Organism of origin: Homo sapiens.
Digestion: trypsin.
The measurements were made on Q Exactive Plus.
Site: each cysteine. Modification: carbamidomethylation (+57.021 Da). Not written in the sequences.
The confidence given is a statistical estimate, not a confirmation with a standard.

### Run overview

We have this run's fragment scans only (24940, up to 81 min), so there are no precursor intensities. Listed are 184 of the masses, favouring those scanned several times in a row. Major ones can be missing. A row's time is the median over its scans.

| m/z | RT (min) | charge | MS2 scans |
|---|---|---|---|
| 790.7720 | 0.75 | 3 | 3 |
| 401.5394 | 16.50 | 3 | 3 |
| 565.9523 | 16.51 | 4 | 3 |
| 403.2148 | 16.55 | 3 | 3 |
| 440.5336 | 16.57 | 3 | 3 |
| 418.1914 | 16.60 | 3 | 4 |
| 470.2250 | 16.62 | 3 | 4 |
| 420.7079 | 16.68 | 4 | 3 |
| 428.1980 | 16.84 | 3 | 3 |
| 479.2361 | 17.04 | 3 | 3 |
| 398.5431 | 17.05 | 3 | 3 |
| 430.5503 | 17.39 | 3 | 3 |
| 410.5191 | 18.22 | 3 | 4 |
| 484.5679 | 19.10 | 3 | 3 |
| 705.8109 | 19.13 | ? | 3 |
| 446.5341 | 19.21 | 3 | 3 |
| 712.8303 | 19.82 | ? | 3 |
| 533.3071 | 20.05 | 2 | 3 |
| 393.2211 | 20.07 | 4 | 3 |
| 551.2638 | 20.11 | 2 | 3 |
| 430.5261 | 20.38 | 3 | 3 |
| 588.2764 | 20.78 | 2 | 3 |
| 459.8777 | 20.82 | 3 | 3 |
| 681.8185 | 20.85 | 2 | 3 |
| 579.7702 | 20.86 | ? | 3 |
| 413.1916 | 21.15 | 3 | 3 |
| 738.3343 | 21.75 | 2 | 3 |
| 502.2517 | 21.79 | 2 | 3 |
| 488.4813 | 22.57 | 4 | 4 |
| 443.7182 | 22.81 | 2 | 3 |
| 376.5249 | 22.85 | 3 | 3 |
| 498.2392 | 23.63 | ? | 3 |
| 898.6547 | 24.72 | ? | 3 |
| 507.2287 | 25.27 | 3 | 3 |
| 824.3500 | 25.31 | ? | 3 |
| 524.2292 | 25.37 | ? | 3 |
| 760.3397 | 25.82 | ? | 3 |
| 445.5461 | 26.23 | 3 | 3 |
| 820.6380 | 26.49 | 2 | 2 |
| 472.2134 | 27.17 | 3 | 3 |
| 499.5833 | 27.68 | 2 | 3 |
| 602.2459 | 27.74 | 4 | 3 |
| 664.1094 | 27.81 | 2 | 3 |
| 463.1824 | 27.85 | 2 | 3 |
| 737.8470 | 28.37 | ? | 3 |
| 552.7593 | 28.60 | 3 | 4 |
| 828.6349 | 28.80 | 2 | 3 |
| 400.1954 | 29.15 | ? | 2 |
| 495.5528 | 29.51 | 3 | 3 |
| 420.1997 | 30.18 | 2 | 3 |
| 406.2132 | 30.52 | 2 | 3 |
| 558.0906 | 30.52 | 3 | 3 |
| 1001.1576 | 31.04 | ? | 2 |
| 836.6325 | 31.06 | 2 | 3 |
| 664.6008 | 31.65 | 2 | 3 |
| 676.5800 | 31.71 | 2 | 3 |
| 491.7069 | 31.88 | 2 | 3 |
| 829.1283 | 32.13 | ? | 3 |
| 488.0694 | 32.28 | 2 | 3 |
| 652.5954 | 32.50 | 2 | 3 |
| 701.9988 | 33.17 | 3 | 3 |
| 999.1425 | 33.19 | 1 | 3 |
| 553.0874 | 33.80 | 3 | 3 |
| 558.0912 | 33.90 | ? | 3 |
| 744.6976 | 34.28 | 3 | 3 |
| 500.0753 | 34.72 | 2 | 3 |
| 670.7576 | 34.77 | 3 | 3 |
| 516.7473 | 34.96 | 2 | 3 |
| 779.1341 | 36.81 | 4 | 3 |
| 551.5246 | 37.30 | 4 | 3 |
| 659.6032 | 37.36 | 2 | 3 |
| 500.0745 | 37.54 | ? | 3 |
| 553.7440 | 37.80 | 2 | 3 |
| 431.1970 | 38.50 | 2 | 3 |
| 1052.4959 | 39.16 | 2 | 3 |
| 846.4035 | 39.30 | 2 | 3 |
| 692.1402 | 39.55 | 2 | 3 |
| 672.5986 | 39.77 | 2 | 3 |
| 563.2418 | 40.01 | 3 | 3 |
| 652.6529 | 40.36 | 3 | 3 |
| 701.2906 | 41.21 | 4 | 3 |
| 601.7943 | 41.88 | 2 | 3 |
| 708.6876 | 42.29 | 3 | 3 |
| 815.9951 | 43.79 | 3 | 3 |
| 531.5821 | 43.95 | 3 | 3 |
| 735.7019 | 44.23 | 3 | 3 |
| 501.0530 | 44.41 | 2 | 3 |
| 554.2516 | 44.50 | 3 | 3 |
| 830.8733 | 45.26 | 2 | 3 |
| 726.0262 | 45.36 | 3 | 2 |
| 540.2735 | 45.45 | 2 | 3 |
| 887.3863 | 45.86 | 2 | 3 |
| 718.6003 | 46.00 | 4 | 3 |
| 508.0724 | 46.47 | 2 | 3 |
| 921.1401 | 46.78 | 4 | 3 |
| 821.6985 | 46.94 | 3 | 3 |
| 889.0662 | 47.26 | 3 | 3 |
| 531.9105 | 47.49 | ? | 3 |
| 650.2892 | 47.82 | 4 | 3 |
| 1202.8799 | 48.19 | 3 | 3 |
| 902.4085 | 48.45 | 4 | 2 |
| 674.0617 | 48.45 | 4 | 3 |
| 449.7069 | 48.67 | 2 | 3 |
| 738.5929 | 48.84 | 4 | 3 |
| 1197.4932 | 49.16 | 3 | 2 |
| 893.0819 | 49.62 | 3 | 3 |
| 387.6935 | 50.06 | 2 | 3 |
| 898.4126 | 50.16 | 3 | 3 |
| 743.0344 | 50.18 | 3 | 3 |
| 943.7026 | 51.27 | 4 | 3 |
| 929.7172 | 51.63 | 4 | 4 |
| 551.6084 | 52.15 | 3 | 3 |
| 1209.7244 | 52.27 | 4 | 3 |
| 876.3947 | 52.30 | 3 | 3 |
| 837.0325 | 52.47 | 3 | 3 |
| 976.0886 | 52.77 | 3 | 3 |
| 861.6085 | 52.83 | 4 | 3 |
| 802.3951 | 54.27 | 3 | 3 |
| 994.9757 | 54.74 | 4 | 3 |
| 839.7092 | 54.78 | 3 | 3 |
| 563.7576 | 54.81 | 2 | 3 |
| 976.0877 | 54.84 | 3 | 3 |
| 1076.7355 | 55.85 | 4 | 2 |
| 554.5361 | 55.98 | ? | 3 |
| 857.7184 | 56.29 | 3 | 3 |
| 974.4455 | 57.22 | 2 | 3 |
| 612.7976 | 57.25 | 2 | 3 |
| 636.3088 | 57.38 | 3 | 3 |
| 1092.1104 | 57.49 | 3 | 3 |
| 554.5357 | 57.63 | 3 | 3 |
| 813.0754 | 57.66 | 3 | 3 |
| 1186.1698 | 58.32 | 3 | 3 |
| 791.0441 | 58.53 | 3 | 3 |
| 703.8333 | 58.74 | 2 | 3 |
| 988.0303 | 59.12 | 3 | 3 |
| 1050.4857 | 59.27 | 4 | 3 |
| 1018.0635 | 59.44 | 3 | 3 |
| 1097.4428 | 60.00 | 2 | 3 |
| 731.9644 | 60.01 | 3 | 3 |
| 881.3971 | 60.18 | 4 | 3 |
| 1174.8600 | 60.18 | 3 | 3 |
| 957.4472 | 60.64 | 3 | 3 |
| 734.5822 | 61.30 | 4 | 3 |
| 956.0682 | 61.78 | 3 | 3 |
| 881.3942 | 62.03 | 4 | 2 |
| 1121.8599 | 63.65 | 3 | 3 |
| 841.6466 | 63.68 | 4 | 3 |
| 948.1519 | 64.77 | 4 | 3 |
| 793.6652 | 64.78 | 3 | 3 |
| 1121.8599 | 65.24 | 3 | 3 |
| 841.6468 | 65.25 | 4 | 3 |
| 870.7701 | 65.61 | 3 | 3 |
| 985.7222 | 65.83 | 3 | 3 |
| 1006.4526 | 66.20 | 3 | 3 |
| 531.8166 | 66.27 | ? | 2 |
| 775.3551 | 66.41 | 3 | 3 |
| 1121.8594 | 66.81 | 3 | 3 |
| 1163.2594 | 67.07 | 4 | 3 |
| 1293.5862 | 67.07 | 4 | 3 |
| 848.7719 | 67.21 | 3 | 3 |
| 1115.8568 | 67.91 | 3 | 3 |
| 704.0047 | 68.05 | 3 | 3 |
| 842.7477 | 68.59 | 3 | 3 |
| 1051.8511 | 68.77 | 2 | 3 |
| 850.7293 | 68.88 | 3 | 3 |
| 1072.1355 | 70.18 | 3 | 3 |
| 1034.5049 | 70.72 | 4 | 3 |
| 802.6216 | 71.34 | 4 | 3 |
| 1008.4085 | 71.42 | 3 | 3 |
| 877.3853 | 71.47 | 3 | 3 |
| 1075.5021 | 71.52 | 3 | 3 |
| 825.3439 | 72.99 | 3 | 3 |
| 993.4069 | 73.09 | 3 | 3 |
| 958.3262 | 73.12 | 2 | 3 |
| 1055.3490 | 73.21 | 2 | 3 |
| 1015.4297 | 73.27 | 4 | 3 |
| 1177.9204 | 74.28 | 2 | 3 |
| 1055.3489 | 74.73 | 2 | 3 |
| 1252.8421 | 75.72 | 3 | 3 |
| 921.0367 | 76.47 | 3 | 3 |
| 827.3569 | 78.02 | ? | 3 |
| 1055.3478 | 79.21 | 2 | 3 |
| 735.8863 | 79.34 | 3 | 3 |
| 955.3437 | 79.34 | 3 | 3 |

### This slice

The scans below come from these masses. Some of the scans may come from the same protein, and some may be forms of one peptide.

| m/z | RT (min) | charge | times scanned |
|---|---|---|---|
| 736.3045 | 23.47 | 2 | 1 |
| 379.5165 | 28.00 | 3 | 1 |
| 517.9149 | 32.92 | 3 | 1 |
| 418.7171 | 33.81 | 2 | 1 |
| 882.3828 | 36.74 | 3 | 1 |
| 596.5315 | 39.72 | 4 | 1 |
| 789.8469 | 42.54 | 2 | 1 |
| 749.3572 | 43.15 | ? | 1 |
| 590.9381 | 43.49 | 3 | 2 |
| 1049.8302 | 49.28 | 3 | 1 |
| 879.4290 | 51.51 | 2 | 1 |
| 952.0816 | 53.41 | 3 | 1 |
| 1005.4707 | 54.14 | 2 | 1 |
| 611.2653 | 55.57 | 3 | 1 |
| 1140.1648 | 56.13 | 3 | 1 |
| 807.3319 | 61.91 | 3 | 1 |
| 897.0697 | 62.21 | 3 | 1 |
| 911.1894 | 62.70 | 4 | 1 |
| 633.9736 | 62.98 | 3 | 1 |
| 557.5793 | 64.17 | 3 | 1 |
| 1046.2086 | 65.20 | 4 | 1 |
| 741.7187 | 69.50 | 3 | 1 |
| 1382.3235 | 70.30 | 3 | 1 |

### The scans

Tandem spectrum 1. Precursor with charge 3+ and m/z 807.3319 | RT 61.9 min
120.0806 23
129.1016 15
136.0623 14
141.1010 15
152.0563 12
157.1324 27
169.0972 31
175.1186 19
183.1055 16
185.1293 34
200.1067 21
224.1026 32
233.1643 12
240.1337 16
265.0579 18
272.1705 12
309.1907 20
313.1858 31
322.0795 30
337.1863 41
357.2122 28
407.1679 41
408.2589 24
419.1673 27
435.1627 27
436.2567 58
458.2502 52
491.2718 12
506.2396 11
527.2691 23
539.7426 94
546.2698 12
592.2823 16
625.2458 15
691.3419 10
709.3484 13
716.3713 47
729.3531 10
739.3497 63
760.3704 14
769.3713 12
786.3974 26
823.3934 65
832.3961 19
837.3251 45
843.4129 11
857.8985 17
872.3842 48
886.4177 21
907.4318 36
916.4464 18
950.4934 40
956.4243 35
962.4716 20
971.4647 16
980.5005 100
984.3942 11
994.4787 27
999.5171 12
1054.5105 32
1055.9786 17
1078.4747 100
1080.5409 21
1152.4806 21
Assigned peaks: 175.12 = y(1) +R, 458.25 = y(3) +PW, 625.25 = y(4) +S[+79.9663], 837.33 = y(6) +PD, 419.17 = y(6)²⁺, 984.39 = y(7) +F, 1152.48 = y(9) +PA, 185.13 = b(2) +IA, 313.19 = b(3) +Q, 527.27 = y(4)-H3PO4, 739.35 = y(6)-H3PO4, 886.42 = y(7)-H3PO4, 1054.51 = y(9)-H3PO4, 872.38 = y(15)-H3PO4²⁺, 157.13 = a(2), 322.08 = internal-S[+79.9663]PG, 120.08 = Imm-F
Rank 1: IAQVS[+79.9663]PGPRDS[+79.9663]PAFPDS[+79.9663]PWR
Est. probability: 85%
Could also be: none close

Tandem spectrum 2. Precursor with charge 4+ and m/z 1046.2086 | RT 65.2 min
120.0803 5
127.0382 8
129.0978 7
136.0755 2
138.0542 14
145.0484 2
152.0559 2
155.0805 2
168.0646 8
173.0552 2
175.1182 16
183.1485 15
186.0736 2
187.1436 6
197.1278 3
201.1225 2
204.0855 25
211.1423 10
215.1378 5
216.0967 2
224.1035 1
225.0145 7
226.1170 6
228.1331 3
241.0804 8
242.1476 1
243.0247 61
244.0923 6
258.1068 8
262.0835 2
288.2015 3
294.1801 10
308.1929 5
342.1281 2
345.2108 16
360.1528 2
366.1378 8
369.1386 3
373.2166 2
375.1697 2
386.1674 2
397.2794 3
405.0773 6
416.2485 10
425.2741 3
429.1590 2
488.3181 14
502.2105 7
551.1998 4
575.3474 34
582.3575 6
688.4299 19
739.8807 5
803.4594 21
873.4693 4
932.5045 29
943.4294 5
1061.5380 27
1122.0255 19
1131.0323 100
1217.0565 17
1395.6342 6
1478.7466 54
Assigned peaks: 175.12 = y(1) +R, 288.20 = y(2) +I, 488.32 = y(4) +SL, 575.35 = y(5) +S, 688.43 = y(6) +I, 803.46 = y(7) +D, 932.50 = y(8) +E, 1061.54 = y(9) +E, 1131.03 = y(19)²⁺, 1217.06 = y(21)²⁺ +GD, 215.14 = b(2) +LT, 425.27 = b(4) +PL, 1122.03 = y(19)-H2O²⁺, 197.13 = b(2)-H2O, 294.18 = b(3)-H2O, 187.14 = a(2), 397.28 = a(4), 173.06 = internal-DG, 183.15 = internal-PL-CO, 201.12 = internal-IS, 211.14 = internal-PL, 216.10 = internal-DQ-CO, 228.13 = internal-VQ, 244.09 = internal-DQ, 258.11 = internal-QE, 308.19 = internal-PLP, 342.13 = internal-PED, 386.17 = internal-QEQ
Rank 1: LTPLPEDNS[+79.9663]MNVDQDGDPSDRMEVQEQEEDISSLIR
Est. probability: 85%
Could also be: none close

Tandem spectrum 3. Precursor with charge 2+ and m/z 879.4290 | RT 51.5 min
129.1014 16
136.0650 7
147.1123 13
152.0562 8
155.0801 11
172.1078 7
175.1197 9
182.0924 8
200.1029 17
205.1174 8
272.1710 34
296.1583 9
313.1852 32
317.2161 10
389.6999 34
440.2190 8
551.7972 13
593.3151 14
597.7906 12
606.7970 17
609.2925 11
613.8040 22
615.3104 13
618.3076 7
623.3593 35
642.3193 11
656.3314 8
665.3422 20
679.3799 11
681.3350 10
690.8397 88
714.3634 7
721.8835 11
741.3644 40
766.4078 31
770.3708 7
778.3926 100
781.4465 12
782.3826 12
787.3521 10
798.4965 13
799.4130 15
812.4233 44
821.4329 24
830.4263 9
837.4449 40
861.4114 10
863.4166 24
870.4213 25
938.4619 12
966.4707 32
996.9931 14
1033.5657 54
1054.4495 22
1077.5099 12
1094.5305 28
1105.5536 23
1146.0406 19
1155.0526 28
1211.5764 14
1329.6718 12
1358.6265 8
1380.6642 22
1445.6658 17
Assigned peaks: 147.11 = y(1) +K, 317.22 = y(3) +GI, 679.38 = y(6) +SFQ, 766.41 = y(7) +S, 837.44 = y(8) +A, 1033.57 = y(10) +PV, 1358.63 = y(13) +GTS[+79.9663], 1445.67 = y(14) +S, 200.10 = b(2) +QA, 313.19 = b(3) +I, 129.10 = y(1)-H2O, 551.80 = y(11)-H3PO4²⁺, 182.09 = b(2)-H2O, 296.16 = b(3)-NH3, 172.11 = a(2), 870.42 = precursor-H2O²⁺
Rank 1: QAISGTS[+79.9663]PVASSFQGIK
Est. probability: 95%
Could also be: none close

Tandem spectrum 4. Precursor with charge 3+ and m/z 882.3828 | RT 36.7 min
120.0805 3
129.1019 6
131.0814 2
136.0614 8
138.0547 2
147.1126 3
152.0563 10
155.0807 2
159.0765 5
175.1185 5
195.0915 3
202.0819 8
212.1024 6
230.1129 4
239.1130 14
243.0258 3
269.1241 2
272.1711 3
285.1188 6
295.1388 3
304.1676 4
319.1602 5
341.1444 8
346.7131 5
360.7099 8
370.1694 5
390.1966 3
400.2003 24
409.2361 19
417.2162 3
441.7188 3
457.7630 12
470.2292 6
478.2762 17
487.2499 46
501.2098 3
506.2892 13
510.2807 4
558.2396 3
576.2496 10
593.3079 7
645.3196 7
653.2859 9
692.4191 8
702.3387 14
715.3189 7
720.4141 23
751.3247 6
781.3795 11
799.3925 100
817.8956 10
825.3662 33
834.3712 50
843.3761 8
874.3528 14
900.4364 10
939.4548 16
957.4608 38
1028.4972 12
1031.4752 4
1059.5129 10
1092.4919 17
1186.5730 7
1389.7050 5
Assigned peaks: 147.11 = y(1) +K, 319.16 = y(3) +GD, 390.20 = y(4) +A, 487.25 = y(5) +P, 645.32 = y(7) +GT, 702.34 = y(8) +G, 799.39 = y(9) +P, 400.20 = y(9)²⁺, 900.44 = y(10) +T, 957.46 = y(11) +G, 1028.50 = y(12) +A, 1186.57 = y(14) +GT, 202.08 = b(2) +SN, 129.10 = y(1)-H2O, 781.38 = y(9)-H2O, 441.72 = y(10)-H2O²⁺, 939.45 = y(11)-H2O, 285.12 = b(3)-H2O, 1031.48 = b(10)-H3PO4, 131.08 = internal-SA-CO, 155.08 = internal-PG, 159.08 = internal-SA, 212.10 = internal-PGG, 230.11 = internal-AGT, 341.14 = internal-PAGD, 120.08 = Imm-F
Rank 1: SNTFS[+79.9663]PSKAEGDSAGTAGTPGGTPAGDK
Est. probability: 65%
Could also be: SNT[+79.9663]FSPSKAEGDSAGTAGTPGGTPAGDK (10%)
The peaks do not settle the modification site.

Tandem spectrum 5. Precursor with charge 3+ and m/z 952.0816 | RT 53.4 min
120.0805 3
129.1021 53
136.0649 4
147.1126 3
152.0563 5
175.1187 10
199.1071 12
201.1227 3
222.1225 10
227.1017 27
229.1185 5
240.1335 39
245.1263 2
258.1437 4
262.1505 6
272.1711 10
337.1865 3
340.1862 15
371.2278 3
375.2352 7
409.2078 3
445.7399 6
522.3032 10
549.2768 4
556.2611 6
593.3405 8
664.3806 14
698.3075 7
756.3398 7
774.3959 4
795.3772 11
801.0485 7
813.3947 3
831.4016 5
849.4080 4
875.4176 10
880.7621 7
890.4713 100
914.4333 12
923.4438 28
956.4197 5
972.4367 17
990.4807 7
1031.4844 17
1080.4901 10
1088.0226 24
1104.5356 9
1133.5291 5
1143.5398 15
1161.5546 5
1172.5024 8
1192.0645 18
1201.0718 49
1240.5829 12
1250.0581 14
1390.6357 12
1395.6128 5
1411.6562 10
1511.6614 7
Assigned peaks: 175.12 = y(1) +R, 262.15 = y(2) +S, 375.24 = y(3) +L, 522.30 = y(4) +F, 593.34 = y(5) +A, 664.38 = y(6) +A, 890.47 = y(8) +PE, 445.74 = y(8)²⁺, 1172.50 = y(10) +S[+79.9663]D, 258.14 = b(2) +EK, 813.39 = b(7), 245.13 = y(2)-NH3, 1161.55 = y(11)-H3PO4, 972.44 = y(18)-H3PO4²⁺, 1250.06 = y(23)-H3PO4²⁺, 240.13 = b(2)-H2O, 337.19 = b(3)-H2O, 199.11 = internal-PE-CO, 201.12 = internal-LS, 227.10 = internal-PE, 340.19 = internal-PEL, 556.26 = internal-PELSE, 120.08 = Imm-F
Rank 1: EKPELSEPS[+79.9663]HLNGPSS[+79.9663]DPEAAFLSR
Est. probability: 60%
Could also be: EKPELSEPSHLNGPS[+79.9663]S[+79.9663]DPEAAFLSR (25%); EKPELSEPS[+79.9663]HLNGPS[+79.9663]SDPEAAFLSR (15%)
The peaks do not settle the modification site.

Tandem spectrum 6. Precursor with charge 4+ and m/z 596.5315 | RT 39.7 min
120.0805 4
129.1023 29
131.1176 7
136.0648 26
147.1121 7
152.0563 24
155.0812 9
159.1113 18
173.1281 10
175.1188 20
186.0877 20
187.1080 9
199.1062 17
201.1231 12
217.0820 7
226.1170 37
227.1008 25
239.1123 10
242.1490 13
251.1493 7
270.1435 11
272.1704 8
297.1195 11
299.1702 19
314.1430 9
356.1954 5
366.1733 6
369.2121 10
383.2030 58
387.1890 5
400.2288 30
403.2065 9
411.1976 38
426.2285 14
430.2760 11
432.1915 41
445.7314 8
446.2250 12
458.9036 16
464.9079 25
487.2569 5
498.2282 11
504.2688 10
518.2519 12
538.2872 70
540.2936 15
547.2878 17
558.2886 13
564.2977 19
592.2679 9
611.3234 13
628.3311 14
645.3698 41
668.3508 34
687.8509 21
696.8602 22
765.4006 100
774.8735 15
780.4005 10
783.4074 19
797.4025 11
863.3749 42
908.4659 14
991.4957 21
Assigned peaks: 175.12 = y(1) +R, 400.23 = y(3) +PQ, 863.37 = y(8), 432.19 = y(8)²⁺, 242.15 = b(2) +LQ, 383.20 = y(3)-NH3, 611.32 = y(6)-H3PO4, 668.35 = y(7)-H3PO4, 765.40 = y(8)-H3PO4, 991.50 = y(10)-H3PO4, 592.27 = precursor-NH3⁴⁺, 186.09 = internal-GAG, 226.12 = internal-PGA, 299.17 = internal-GAGL, 314.14 = internal-QQG, 387.19 = internal-GLES, 411.20 = internal-PQGQ
Rank 1: LQQGAGLESPQGQPEPGAAS[+79.9663]PQR
Est. probability: 90%
Could also be: none close

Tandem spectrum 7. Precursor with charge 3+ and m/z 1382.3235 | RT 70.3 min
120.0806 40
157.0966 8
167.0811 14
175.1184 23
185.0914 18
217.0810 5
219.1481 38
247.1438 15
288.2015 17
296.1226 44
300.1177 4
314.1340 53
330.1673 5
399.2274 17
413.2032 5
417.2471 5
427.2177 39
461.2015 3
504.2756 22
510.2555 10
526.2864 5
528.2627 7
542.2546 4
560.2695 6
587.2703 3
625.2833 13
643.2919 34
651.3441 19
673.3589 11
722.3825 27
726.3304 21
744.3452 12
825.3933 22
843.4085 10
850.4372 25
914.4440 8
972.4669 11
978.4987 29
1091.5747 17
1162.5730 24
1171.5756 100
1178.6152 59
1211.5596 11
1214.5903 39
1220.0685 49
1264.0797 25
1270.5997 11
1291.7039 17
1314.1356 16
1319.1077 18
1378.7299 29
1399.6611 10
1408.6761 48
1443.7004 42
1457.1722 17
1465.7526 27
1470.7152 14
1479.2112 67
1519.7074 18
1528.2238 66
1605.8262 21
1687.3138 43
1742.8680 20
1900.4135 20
Assigned peaks: 175.12 = y(1) +R, 288.20 = y(2) +L, 417.25 = y(3) +E, 504.28 = y(4) +S, 651.34 = y(5) +F, 722.38 = y(6) +A, 850.44 = y(7) +Q, 978.50 = y(8) +Q, 1091.57 = y(9) +L, 1178.62 = y(10) +S, 1291.70 = y(11) +L, 1378.73 = y(12) +S, 1465.75 = y(13) +S, 1264.08 = y(23)²⁺, 247.14 = b(2) +VF, 560.27 = b(5) +PSE, 673.36 = b(6) +I, 1605.83 = y(15)-H3PO4, 1742.87 = y(16)-H3PO4, 1171.58 = y(22)-H3PO4²⁺, 1211.56 = y(22)-H2O²⁺, 1319.11 = y(24)-H2O²⁺, 1408.68 = y(27)-H3PO4²⁺, 1519.71 = y(29)-H2O²⁺, 542.25 = b(5)-H2O, 972.47 = b(9)-H2O, 219.15 = a(2), 157.10 = internal-PS-CO, 167.08 = internal-PS-H2O, 185.09 = internal-PS, 217.08 = internal-SE, 296.12 = internal-PSE-H2O, 314.13 = internal-PSE, 330.17 = internal-SEI, 427.22 = internal-PSEI, 461.20 = internal-FPSE, 528.26 = internal-PSEIT, 643.29 = internal-PSEITD, 120.08 = Imm-F
Rank 1: VFPSEITDTVAASTAQSPGMNLSHS[+79.9663]ASSLSLQQAFSELR
Est. probability: 90%
Could also be: none close

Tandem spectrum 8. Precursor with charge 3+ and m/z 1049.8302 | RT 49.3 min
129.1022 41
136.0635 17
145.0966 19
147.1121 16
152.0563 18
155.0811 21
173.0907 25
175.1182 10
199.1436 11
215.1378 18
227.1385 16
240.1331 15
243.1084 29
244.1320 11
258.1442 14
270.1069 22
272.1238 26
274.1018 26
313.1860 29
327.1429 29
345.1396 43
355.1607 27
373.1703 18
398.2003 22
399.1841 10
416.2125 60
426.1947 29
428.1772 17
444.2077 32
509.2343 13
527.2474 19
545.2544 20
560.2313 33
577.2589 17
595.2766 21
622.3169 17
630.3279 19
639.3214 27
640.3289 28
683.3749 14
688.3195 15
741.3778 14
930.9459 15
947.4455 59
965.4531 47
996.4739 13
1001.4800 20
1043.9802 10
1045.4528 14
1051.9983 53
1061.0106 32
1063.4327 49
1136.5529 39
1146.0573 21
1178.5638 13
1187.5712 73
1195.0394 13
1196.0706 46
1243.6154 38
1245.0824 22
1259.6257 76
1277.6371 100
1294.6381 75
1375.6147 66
Assigned peaks: 147.11 = y(1) +K, 1063.43 = y(9), 1375.61 = y(12) +PSK, 688.32 = y(12)²⁺, 1195.04 = y(22)²⁺, 173.09 = b(2) +AT, 345.14 = b(4) +DG, 444.21 = b(5) +V, 545.25 = b(6) +T, 1178.56 = b(24)²⁺, 129.10 = y(1)-H2O, 258.14 = y(2)-H2O, 595.28 = y(5)-H3PO4, 965.45 = y(9)-H3PO4, 1277.64 = y(12)-H3PO4, 639.32 = y(12)-H3PO4²⁺, 1043.98 = y(19)-H2O²⁺, 1061.01 = y(20)-H3PO4²⁺, 1146.06 = y(22)-H3PO4²⁺, 155.08 = b(2)-H2O, 270.11 = b(3)-H2O, 426.19 = b(5)-H2O, 527.25 = b(6)-H2O, 640.33 = b(7)-H2O, 741.38 = b(8)-H2O, 145.10 = a(2), 416.21 = a(5), 272.12 = internal-DGV, 274.10 = internal-TDG, 313.19 = internal-PSK, 373.17 = internal-TDGV
Rank 1: ATDGVTLTGINQTGDQSLPSKPSSVS[+79.9663]SYEK
Est. probability: 50%
Could also be: ATDGVTLTGINQTGDQSLPSKPSSVSS[+79.9663]YEK (25%); ATDGVTLTGINQTGDQSLPSKPSS[+79.9663]VSSYEK (5%)
The peaks do not settle the modification site.

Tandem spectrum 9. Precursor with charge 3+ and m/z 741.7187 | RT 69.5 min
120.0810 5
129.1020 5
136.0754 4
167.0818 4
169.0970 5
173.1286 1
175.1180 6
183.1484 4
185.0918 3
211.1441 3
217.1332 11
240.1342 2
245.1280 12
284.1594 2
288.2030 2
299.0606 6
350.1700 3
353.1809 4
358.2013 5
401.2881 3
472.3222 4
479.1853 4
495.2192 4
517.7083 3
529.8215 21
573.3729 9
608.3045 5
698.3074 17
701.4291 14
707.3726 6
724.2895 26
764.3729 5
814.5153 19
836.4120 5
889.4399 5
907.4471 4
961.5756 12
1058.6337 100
Assigned peaks: 175.12 = y(1) +R, 288.20 = y(2) +L, 401.29 = y(3) +L, 472.32 = y(4) +A, 573.37 = y(5) +T, 701.43 = y(6) +Q, 814.52 = y(7) +L, 961.58 = y(8) +F, 1058.63 = y(9) +P, 529.82 = y(9)²⁺, 350.17 = b(6)²⁺, 240.13 = b(2)-NH3, 120.08 = b(2)-H2O²⁺, 517.71 = b(9)-H2O²⁺, 183.15 = internal-IP-CO, 211.14 = internal-IP, 217.13 = internal-PF-CO, 245.13 = internal-PF
Rank 1: QKSEEPS[+79.9663]VSIPFLQTALLR
Est. probability: 45%
Could also be: QKSEEPSVS[+79.9663]IPFLQTALLR (40%); QKS[+79.9663]EEPSVSIPFLQTALLR (10%)
The peaks do not settle the modification site.

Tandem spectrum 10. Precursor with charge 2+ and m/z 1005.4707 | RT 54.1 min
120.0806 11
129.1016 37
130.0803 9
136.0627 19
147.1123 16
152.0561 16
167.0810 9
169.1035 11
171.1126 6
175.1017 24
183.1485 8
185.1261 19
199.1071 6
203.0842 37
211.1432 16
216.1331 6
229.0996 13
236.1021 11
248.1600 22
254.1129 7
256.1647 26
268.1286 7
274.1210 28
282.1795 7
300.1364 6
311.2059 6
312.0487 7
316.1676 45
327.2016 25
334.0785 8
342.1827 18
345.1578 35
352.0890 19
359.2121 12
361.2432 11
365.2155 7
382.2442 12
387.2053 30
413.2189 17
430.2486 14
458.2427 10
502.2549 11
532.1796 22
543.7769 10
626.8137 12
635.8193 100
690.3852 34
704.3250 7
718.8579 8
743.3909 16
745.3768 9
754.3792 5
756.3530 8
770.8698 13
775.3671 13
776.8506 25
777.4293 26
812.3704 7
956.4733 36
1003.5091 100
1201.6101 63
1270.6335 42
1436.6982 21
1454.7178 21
Assigned peaks: 147.11 = y(1) +K, 248.16 = y(2) +T, 361.24 = y(3) +L, 690.39 = y(6) +PTM, 1003.51 = y(9) +PES, 502.25 = y(9)²⁺, 1201.61 = y(11) +PT, 776.85 = y(14)²⁺ +PSS[+79.9663], 812.37 = y(15)²⁺ +A, 203.08 = b(2) +MA, 316.17 = b(3) +L, 387.21 = b(4) +A, 458.24 = b(5) +A, 129.10 = y(1)-H2O, 543.78 = y(10)-H2O²⁺, 1270.63 = y(12)-H3PO4, 635.82 = y(12)-H3PO4²⁺, 1454.72 = y(14)-H3PO4, 359.21 = a(4), 430.25 = a(5), 956.47 = precursor-H3PO4²⁺, 171.11 = internal-PT-CO, 185.13 = internal-AL, 199.11 = internal-PT, 256.16 = internal-ALA, 327.20 = internal-ALAA, 334.08 = internal-PSS[+79.9663]-H2O, 352.09 = internal-PSS[+79.9663]
Rank 1: MALAAPSS[+79.9663]PTPESPTMLTK
Est. probability: 95%
Could also be: none close

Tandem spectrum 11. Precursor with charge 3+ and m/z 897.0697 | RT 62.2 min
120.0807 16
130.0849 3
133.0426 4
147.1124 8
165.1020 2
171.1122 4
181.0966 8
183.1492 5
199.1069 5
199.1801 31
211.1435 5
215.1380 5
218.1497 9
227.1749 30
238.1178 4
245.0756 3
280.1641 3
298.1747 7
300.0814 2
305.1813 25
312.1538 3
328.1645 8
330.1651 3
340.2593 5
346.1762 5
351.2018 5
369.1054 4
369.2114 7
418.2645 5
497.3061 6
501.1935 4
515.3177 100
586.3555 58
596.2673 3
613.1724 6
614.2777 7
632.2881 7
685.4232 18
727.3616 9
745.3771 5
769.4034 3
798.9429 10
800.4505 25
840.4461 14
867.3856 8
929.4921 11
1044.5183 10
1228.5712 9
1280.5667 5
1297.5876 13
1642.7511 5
Assigned peaks: 147.11 = y(1) +K, 218.15 = y(2) +A, 305.18 = y(3) +S, 418.26 = y(4) +L, 515.32 = y(5) +P, 586.36 = y(6) +A, 685.42 = y(7) +V, 800.45 = y(8) +D, 929.49 = y(9) +E, 1044.52 = y(10) +D, 227.17 = b(2) +LI, 340.26 = b(3) +L, 130.08 = y(1)-NH3, 497.31 = y(5)-H2O, 1228.57 = y(12)-H3PO4, 867.39 = y(16)-H3PO4²⁺, 769.40 = b(8)-H2O, 840.45 = b(9)-H2O, 199.18 = a(2), 171.11 = internal-VA, 181.10 = internal-PT-H2O, 183.15 = internal-PL-CO, 199.11 = internal-PT, 211.14 = internal-PL, 215.14 = internal-LT, 245.08 = internal-DE, 280.16 = internal-PLS-H2O, 298.17 = internal-PLS, 312.15 = internal-LTD-H2O, 328.16 = internal-PTF-H2O, 330.17 = internal-LTD, 346.18 = internal-PTF, 369.21 = internal-APLS, 120.08 = Imm-F, 133.04 = Imm-C(cam)
Rank 1: LILTDSGSAPTFCS[+79.9663]DDEDVAPLSAK
Est. probability: 70%
Could also be: LILTDSGS[+79.9663]APTFCSDDEDVAPLSAK (10%); LILTDS[+79.9663]GSAPTFCSDDEDVAPLSAK (10%); LILTDSGSAPT[+79.9663]FCSDDEDVAPLSAK (5%)
The peaks do not settle the modification site.

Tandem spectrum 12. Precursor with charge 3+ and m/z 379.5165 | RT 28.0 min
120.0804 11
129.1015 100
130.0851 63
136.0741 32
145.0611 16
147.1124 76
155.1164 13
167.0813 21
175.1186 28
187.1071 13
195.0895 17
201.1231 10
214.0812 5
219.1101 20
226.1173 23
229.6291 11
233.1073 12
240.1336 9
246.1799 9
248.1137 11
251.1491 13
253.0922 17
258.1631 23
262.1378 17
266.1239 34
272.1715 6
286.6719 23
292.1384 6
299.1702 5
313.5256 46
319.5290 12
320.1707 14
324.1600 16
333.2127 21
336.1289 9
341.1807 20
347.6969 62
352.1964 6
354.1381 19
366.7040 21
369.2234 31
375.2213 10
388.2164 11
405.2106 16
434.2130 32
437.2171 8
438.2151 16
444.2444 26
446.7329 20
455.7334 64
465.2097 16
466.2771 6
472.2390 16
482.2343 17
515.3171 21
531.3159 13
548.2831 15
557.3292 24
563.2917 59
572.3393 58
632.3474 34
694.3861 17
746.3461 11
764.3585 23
Assigned peaks: 147.11 = y(1) +K, 262.14 = y(2) +D, 375.22 = y(3) +L, 482.23 = b(4), 129.10 = y(1)-H2O, 130.09 = y(1)-NH3, 444.24 = y(4)-H3PO4, 557.33 = y(5)-H3PO4, 694.39 = y(6)-H3PO4, 347.70 = y(6)-H3PO4²⁺, 405.21 = y(7)-H3PO4²⁺, 455.73 = y(8)-H3PO4²⁺, 465.21 = b(4)-NH3, 233.11 = b(4)-NH3²⁺, 446.73 = b(8)-H3PO4²⁺, 336.13 = internal-TDH-H2O, 354.14 = internal-TDH
Rank 1: KTDHLS[+79.9663]LDK
Est. probability: 99%
Could also be: none close

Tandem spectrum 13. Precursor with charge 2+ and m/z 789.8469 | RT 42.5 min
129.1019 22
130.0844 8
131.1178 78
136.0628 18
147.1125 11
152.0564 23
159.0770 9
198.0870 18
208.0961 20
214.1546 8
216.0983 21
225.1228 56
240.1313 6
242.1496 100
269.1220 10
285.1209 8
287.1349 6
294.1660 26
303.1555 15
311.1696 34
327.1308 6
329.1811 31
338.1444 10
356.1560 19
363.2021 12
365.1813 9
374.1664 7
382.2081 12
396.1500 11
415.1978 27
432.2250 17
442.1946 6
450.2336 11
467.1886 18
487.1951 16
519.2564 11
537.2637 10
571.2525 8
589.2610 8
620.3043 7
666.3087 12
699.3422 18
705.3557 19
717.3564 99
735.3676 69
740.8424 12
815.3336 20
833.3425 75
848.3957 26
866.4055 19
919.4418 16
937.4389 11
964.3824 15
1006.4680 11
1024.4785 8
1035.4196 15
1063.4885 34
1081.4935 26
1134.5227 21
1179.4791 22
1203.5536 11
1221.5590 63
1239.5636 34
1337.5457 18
Assigned peaks: 147.11 = y(1) +K, 833.34 = y(7), 964.38 = y(8) +M, 1035.42 = y(9) +A, 1179.48 = y(11) +GS, 1337.55 = y(13) +SA, 242.15 = b(2) +LQ, 329.18 = b(3) +S, 129.10 = y(1)-H2O, 130.08 = y(1)-NH3, 363.20 = y(3)-H3PO4, 450.23 = y(4)-H3PO4, 537.26 = y(5)-H3PO4, 735.37 = y(7)-H3PO4, 815.33 = y(7)-H2O, 866.41 = y(8)-H3PO4, 937.44 = y(9)-H3PO4, 1024.48 = y(10)-H3PO4, 1081.49 = y(11)-H3PO4, 1239.56 = y(13)-H3PO4, 225.12 = b(2)-NH3, 311.17 = b(3)-H2O, 382.21 = b(4)-H2O, 214.15 = a(2), 159.08 = internal-SA, 198.09 = internal-QS-H2O, 216.10 = internal-QS, 269.12 = internal-QSA-H2O, 287.13 = internal-QSA
Rank 1: LQSAGSAMPTSSS[+79.9663]FK
Est. probability: 60%
Could also be: LQSAGSAMPTSS[+79.9663]SFK (30%); LQSAGSAMPTS[+79.9663]SSFK (10%)
The peaks do not settle the modification site.

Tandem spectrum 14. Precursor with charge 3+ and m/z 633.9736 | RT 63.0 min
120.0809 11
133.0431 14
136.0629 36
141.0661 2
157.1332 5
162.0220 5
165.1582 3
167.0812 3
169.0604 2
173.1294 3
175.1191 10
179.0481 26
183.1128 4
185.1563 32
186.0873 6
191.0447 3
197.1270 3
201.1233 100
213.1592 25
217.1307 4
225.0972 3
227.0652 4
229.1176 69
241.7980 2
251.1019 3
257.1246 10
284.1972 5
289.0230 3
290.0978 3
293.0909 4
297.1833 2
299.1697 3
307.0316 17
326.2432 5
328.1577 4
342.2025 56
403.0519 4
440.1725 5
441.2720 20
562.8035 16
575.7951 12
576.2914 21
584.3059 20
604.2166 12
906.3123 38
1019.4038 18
Assigned peaks: 179.05 = y(1) +C, 293.09 = y(2) +N, 604.22 = y(5) +HSS, 906.31 = y(8) +GNM, 1019.40 = y(9) +L, 229.12 = b(2) +DI, 342.20 = b(3) +L, 441.27 = b(4) +V, 201.12 = a(2), 186.09 = internal-GQ, 213.16 = internal-LV, 225.10 = internal-HS, 257.12 = internal-AGQ, 284.20 = internal-VLA, 299.17 = internal-GQL, 326.24 = internal-ILV, 440.17 = internal-GNMH, 133.04 = Imm-C(cam)
Rank 1: DILVLAAGQLGNMHSSNC
Est. probability: 90%
Could also be: none close

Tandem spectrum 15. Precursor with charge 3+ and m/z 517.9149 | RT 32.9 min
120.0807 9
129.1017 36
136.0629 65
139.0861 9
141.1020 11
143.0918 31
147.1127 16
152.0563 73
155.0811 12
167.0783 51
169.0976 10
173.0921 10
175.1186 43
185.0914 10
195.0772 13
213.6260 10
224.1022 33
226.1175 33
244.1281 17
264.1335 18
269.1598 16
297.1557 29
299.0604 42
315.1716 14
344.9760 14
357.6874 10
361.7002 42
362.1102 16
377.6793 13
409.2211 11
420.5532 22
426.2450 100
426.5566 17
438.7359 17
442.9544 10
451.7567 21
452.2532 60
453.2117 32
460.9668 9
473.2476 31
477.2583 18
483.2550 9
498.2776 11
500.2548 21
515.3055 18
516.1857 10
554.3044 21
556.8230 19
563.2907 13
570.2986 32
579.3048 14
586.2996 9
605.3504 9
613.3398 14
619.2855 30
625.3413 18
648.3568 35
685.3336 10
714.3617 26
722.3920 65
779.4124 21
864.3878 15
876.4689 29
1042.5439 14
Assigned peaks: 175.12 = y(1) +R, 426.25 = y(4) +PGP, 213.63 = y(4)²⁺, 554.30 = y(5) +Q, 625.34 = y(6) +A, 722.39 = y(7) +P, 361.70 = y(7)²⁺, 779.41 = y(8) +G, 876.47 = y(9) +P, 438.74 = y(9)²⁺, 619.29 = y(12)²⁺ +PPS[+79.9663], 244.13 = b(3) +AAT, 409.22 = y(4)-NH3, 473.25 = y(10)-H3PO4²⁺, 1042.54 = y(11)-H3PO4, 570.30 = y(12)-H3PO4²⁺, 226.12 = b(3)-H2O, 297.16 = b(4)-H2O, 362.11 = internal-PPS[+79.9663], 516.19 = internal-PPS[+79.9663]PG
Rank 1: AATAPPS[+79.9663]PGPAQPGPR
Est. probability: 99%
Could also be: none close

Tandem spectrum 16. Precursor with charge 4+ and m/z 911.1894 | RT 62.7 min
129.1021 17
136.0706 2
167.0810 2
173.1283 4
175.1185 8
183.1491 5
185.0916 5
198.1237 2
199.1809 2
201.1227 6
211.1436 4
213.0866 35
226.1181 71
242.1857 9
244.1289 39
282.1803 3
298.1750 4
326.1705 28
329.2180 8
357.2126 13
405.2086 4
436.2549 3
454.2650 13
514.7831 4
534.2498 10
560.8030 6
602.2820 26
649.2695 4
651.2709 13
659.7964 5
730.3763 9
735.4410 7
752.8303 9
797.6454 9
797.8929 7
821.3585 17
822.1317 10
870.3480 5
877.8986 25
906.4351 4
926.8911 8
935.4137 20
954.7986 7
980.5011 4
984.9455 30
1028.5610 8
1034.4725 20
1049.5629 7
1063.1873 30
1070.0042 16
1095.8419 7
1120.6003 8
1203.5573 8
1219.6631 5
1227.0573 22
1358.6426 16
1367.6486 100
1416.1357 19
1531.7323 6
Assigned peaks: none
Rank 1: not identified

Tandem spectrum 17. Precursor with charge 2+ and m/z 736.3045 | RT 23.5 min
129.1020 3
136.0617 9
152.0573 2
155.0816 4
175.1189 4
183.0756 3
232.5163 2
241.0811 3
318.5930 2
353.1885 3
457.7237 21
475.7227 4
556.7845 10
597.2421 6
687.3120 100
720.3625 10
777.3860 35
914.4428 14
Assigned peaks: 175.12 = y(1) +R, 720.36 = y(7), 777.39 = y(8) +G, 914.44 = y(9) +H, 457.72 = y(9)²⁺, 597.24 = b(6)-H3PO4, 687.31 = precursor-H3PO4²⁺
Rank 1: S[+79.9663]MTSAHGSASVNSR
Est. probability: 55%
Could also be: SMTS[+79.9663]AHGSASVNSR (20%); SMT[+79.9663]SAHGSASVNSR (20%)
The peaks do not settle the modification site.

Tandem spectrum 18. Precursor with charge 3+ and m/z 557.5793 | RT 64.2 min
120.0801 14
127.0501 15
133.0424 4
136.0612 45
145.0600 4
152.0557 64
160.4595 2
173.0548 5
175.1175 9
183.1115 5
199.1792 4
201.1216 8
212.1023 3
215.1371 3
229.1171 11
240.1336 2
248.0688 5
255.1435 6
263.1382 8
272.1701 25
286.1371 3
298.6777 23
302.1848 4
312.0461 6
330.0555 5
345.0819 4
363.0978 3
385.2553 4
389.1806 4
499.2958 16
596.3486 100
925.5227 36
Assigned peaks: 175.12 = y(1) +R, 272.17 = y(2) +P, 385.26 = y(3) +I, 499.30 = y(4) +N, 596.35 = y(5) +P, 298.68 = y(5)²⁺, 173.05 = b(2) +GD, 286.14 = b(3) +L, 255.14 = y(2)-NH3, 925.52 = y(8)-H3PO4, 145.06 = a(2), 201.12 = internal-DL-CO, 212.10 = internal-PN, 229.12 = internal-DL, 248.07 = internal-SC, 345.08 = internal-DSC-H2O, 363.10 = internal-DSC, 120.08 = Imm-F, 133.04 = Imm-C(cam)
Rank 1: GDLDSCFS[+79.9663]LPNIPR
Est. probability: 95%
Could also be: none close

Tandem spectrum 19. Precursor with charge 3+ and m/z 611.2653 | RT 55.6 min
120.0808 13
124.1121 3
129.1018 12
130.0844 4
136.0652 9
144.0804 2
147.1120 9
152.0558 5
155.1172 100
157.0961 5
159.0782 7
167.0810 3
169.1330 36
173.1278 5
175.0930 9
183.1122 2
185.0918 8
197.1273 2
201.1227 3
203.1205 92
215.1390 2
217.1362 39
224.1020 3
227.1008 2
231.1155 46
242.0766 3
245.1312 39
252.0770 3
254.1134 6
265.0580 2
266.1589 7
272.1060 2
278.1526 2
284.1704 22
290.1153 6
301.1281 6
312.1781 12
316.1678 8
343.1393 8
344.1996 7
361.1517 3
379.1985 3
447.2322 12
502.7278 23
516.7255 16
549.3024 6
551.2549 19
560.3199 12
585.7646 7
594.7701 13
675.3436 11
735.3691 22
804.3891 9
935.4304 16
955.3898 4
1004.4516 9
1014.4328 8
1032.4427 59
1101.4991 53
Assigned peaks: 147.11 = y(1) +K, 284.17 = y(2) +H, 447.23 = y(3) +Y, 560.32 = y(4) +L, 675.34 = y(5) +D, 804.39 = y(6) +E, 935.43 = y(7) +M, 231.12 = b(2) +VM, 344.20 = b(3) +L, 129.10 = y(1)-H2O, 130.08 = y(1)-NH3, 266.16 = y(2)-H2O, 1004.45 = y(8)-H3PO4, 502.73 = y(8)-H3PO4²⁺, 1101.50 = y(9)-H3PO4, 551.25 = y(9)-H3PO4²⁺, 594.77 = y(10)-H3PO4²⁺, 203.12 = a(2), 157.10 = internal-SP-CO, 167.08 = internal-SP-H2O, 185.09 = internal-SP, 217.14 = internal-ML-CO, 245.13 = internal-ML, 265.06 = internal-PS[+79.9663], 272.11 = internal-MAS-H2O, 290.12 = internal-MAS, 301.13 = internal-YH, 316.17 = internal-LMA
Rank 1: VMLMASPS[+79.9663]MEDLYHK
Est. probability: 99%
Could also be: none close

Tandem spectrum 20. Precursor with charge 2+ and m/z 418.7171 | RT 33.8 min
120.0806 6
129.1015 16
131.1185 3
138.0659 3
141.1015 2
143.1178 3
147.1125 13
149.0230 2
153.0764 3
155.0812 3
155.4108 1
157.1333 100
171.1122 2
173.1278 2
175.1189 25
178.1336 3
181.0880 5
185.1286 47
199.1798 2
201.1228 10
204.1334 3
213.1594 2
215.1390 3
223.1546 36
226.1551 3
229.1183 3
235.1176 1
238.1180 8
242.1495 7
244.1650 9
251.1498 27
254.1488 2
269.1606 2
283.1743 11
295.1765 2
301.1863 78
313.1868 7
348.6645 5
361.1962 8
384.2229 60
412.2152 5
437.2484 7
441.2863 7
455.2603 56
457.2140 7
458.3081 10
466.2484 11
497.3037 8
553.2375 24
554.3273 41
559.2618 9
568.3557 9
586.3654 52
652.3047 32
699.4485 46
Assigned peaks: 147.11 = y(1) +K, 204.13 = y(2) +G, 301.19 = y(3) +P, 553.24 = y(5) +AT[+79.9663], 652.30 = y(6) +V, 185.13 = b(2) +AL, 129.10 = y(1)-H2O, 283.17 = y(3)-H2O, 384.22 = y(4)-H3PO4, 455.26 = y(5)-H3PO4, 554.33 = y(6)-H3PO4, 157.13 = a(2), 143.12 = internal-VA-CO, 155.08 = internal-PG, 171.11 = internal-VA, 213.16 = internal-LV
Rank 1: ALVAT[+79.9663]PGK
Est. probability: 99%
Could also be: none close

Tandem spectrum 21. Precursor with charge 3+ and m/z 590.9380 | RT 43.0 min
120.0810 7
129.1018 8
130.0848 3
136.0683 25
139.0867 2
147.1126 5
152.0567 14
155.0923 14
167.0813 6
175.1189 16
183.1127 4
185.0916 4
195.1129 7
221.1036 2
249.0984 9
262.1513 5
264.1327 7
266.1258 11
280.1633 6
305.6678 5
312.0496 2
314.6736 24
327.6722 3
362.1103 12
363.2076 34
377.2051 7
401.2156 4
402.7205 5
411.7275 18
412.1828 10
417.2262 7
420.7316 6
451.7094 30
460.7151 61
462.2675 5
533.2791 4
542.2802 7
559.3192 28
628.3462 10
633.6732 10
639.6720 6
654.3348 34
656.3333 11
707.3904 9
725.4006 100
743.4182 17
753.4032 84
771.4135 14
Assigned peaks: 175.12 = y(1) +R, 262.15 = y(2) +S, 462.27 = y(4) +SL, 559.32 = y(5) +P, 280.16 = y(5)²⁺, 460.72 = y(8)²⁺ +PPS[+79.9663], 417.23 = b(3) +YPR, 628.35 = y(6)-H3PO4, 314.67 = y(6)-H3PO4²⁺, 725.40 = y(7)-H3PO4, 411.73 = y(8)-H3PO4²⁺, 451.71 = y(8)-H2O²⁺, 654.33 = b(6)-H3PO4, 327.67 = b(6)-H3PO4²⁺, 753.40 = b(7)-H3PO4, 377.21 = b(7)-H3PO4²⁺, 167.08 = internal-PS-H2O, 185.09 = internal-PS, 195.11 = internal-PP, 362.11 = internal-PPS[+79.9663]
Rank 1: YPRPAS[+79.9663]VPPS[+79.9663]PSLSR
Est. probability: 99%
Could also be: none close

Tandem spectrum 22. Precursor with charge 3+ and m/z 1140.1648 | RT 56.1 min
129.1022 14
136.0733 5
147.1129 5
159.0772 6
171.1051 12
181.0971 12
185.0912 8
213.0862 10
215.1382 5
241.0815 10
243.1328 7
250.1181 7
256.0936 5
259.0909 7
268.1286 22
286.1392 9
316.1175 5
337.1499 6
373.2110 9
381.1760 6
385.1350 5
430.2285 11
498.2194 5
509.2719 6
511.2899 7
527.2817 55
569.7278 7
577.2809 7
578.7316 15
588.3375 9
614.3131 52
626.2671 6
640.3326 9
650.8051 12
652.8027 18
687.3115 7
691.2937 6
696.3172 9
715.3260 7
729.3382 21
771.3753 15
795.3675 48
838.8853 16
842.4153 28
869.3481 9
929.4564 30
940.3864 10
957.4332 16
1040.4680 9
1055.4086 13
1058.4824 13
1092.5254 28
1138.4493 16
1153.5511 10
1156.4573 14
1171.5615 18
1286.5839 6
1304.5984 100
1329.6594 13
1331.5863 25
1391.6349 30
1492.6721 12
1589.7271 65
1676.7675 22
Assigned peaks: 147.11 = y(1) +K, 373.21 = y(3) +PE, 430.23 = y(4) +G, 527.28 = y(5) +P, 614.31 = y(6) +S, 729.34 = y(7) +D, 842.42 = y(8) +L, 929.46 = y(9) +S, 1092.53 = y(10) +Y, 1304.60 = y(12) +PD, 652.80 = y(12)²⁺, 1391.63 = y(13) +S, 696.32 = y(13)²⁺, 1492.67 = y(14) +T, 1589.73 = y(15) +P, 795.37 = y(15)²⁺, 1676.77 = y(16) +S, 838.89 = y(16)²⁺, 869.35 = b(7), 940.39 = b(8) +A, 1055.41 = b(9) +D, 1156.46 = b(10) +T, 578.73 = b(10)²⁺, 129.10 = y(1)-H2O, 509.27 = y(5)-H2O, 1286.58 = y(12)-H2O, 687.31 = y(13)-H2O²⁺, 511.29 = b(5)-H3PO4, 640.33 = b(6)-H3PO4, 771.38 = b(7)-H3PO4, 957.43 = b(9)-H3PO4, 1058.48 = b(10)-H3PO4, 1138.45 = b(10)-H2O, 569.73 = b(10)-H2O²⁺, 1171.56 = b(11)-H3PO4, 626.27 = b(11)-H2O²⁺, 650.81 = b(12)-H3PO4²⁺, 715.33 = b(13)-H3PO4²⁺, 159.08 = internal-SA, 185.09 = internal-SP, 213.09 = internal-PD, 215.14 = internal-TL, 241.08 = internal-EE-H2O, 243.13 = internal-LE, 259.09 = internal-EE, 268.13 = internal-SPT-H2O, 286.14 = internal-SPT, 381.18 = internal-PGPE, 498.22 = internal-PTSPD, 691.29 = internal-PDYSLD, 136.07 = Imm-Y
Rank 1: KALS[+79.9663]EEMADTLEEGSASPTSPDYSLDSPGPEK
Est. probability: 99%
Could also be: none close

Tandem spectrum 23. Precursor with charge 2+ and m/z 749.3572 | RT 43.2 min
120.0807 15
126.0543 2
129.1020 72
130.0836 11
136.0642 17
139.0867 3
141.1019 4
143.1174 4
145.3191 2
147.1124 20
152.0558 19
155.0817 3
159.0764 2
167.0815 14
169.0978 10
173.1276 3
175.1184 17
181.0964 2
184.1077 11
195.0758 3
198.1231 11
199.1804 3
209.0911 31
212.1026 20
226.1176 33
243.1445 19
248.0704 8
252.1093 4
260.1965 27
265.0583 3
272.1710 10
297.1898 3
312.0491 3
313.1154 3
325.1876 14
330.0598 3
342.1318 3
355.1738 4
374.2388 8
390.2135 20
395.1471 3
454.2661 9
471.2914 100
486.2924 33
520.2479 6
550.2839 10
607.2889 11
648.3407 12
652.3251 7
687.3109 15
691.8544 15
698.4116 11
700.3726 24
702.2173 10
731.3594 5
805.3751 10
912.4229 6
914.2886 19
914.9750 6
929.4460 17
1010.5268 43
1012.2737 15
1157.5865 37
Assigned peaks: 147.11 = y(1) +K, 260.20 = y(2) +L, 374.24 = y(3) +N, 471.29 = y(4) +P, 698.41 = y(6) +NI, 243.14 = b(2) +NK, 390.21 = b(3) +F, 129.10 = y(1)-H2O, 454.27 = y(4)-NH3, 1010.53 = y(10)-H3PO4, 1157.59 = y(11)-H3PO4, 226.12 = b(2)-NH3, 929.45 = b(9)-H3PO4, 700.37 = precursor-H3PO4²⁺, 184.11 = internal-PN-CO, 212.10 = internal-PN, 325.19 = internal-NIP, 120.08 = Imm-F
Rank 1: NKFGS[+79.9663]ADNIPNLK
Est. probability: 99%
Could also be: none close

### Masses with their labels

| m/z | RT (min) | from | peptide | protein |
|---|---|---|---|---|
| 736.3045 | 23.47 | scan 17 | S[+79.9663]MTSAHGSASVNSR (site uncertain) | CEP170 |
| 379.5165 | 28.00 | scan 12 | KTDHLS[+79.9663]LDK | ASAP1 |
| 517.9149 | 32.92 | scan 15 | AATAPPS[+79.9663]PGPAQPGPR | SAMD1 |
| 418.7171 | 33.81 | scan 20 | ALVAT[+79.9663]PGK | NCL |
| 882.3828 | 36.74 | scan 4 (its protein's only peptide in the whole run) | SNTFS[+79.9663]PSKAEGDSAGTAGTPGGTPAGDK (uncertain) | SMARCD2, if the peptide is right (rests on one peptide) |
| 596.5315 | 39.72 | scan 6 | LQQGAGLESPQGQPEPGAAS[+79.9663]PQR | CCDC86 |
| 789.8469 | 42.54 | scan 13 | LQSAGSAMPTSSS[+79.9663]FK (site uncertain) | CEP170 |
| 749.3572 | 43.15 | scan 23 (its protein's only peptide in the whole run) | NKFGS[+79.9663]ADNIPNLK | TMCC1 (rests on one peptide) |
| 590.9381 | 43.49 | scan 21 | YPRPAS[+79.9663]VPPS[+79.9663]PSLSR | GYS1 |
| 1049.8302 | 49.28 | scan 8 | ATDGVTLTGINQTGDQSLPSKPSSVS[+79.9663]SYEK (site uncertain) | PACSIN2 |
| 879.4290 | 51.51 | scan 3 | QAISGTS[+79.9663]PVASSFQGIK | BRCA2 |
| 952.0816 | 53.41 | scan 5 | EKPELSEPS[+79.9663]HLNGPSS[+79.9663]DPEAAFLSR (site uncertain) | WNK1 |
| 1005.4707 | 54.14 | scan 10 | MALAAPSS[+79.9663]PTPESPTMLTK | INCENP |
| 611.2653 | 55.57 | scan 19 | VMLMASPS[+79.9663]MEDLYHK | CCAR1 |
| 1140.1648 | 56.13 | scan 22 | KALS[+79.9663]EEMADTLEEGSASPTSPDYSLDSPGPEK | SASH3 |
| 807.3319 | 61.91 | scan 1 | IAQVS[+79.9663]PGPRDS[+79.9663]PAFPDS[+79.9663]PWR | INCENP |
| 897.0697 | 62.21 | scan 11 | LILTDSGSAPTFCS[+79.9663]DDEDVAPLSAK (site uncertain) | FAM193A |
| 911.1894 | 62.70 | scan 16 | not assigned | - |
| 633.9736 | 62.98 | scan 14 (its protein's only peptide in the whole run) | DILVLAAGQLGNMHSSNC | LIX1L (rests on one peptide) |
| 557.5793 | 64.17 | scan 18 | GDLDSCFS[+79.9663]LPNIPR | DENND1C |
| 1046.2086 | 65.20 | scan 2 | LTPLPEDNS[+79.9663]MNVDQDGDPSDRMEVQEQEEDISSLIR | PRKDC |
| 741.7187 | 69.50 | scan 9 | QKSEEPS[+79.9663]VSIPFLQTALLR (site uncertain) | CEP170 |
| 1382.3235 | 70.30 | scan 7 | VFPSEITDTVAASTAQSPGMNLSHS[+79.9663]ASSLSLQQAFSELR | WNK1 |

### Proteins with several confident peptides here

- Scans 1 and 10: 2 peptides of Inner centromere protein (INCENP, Q9NQS7). These scans cover residues 136-154 and 259-278 of its 918 residues.
- Scans 5 and 7: 2 peptides of Serine/threonine-protein kinase WNK1 (WNK1, Q9H4A3). These scans cover residues 1273-1311 and 1997-2021 of its 2382 residues.
- Scans 9, 13 and 17: 3 peptides of Centrosomal protein of 170 kDa (CEP170, Q5SW79). These scans cover residues 444-462, 1216-1229 and 1268-1282 of its 1584 residues.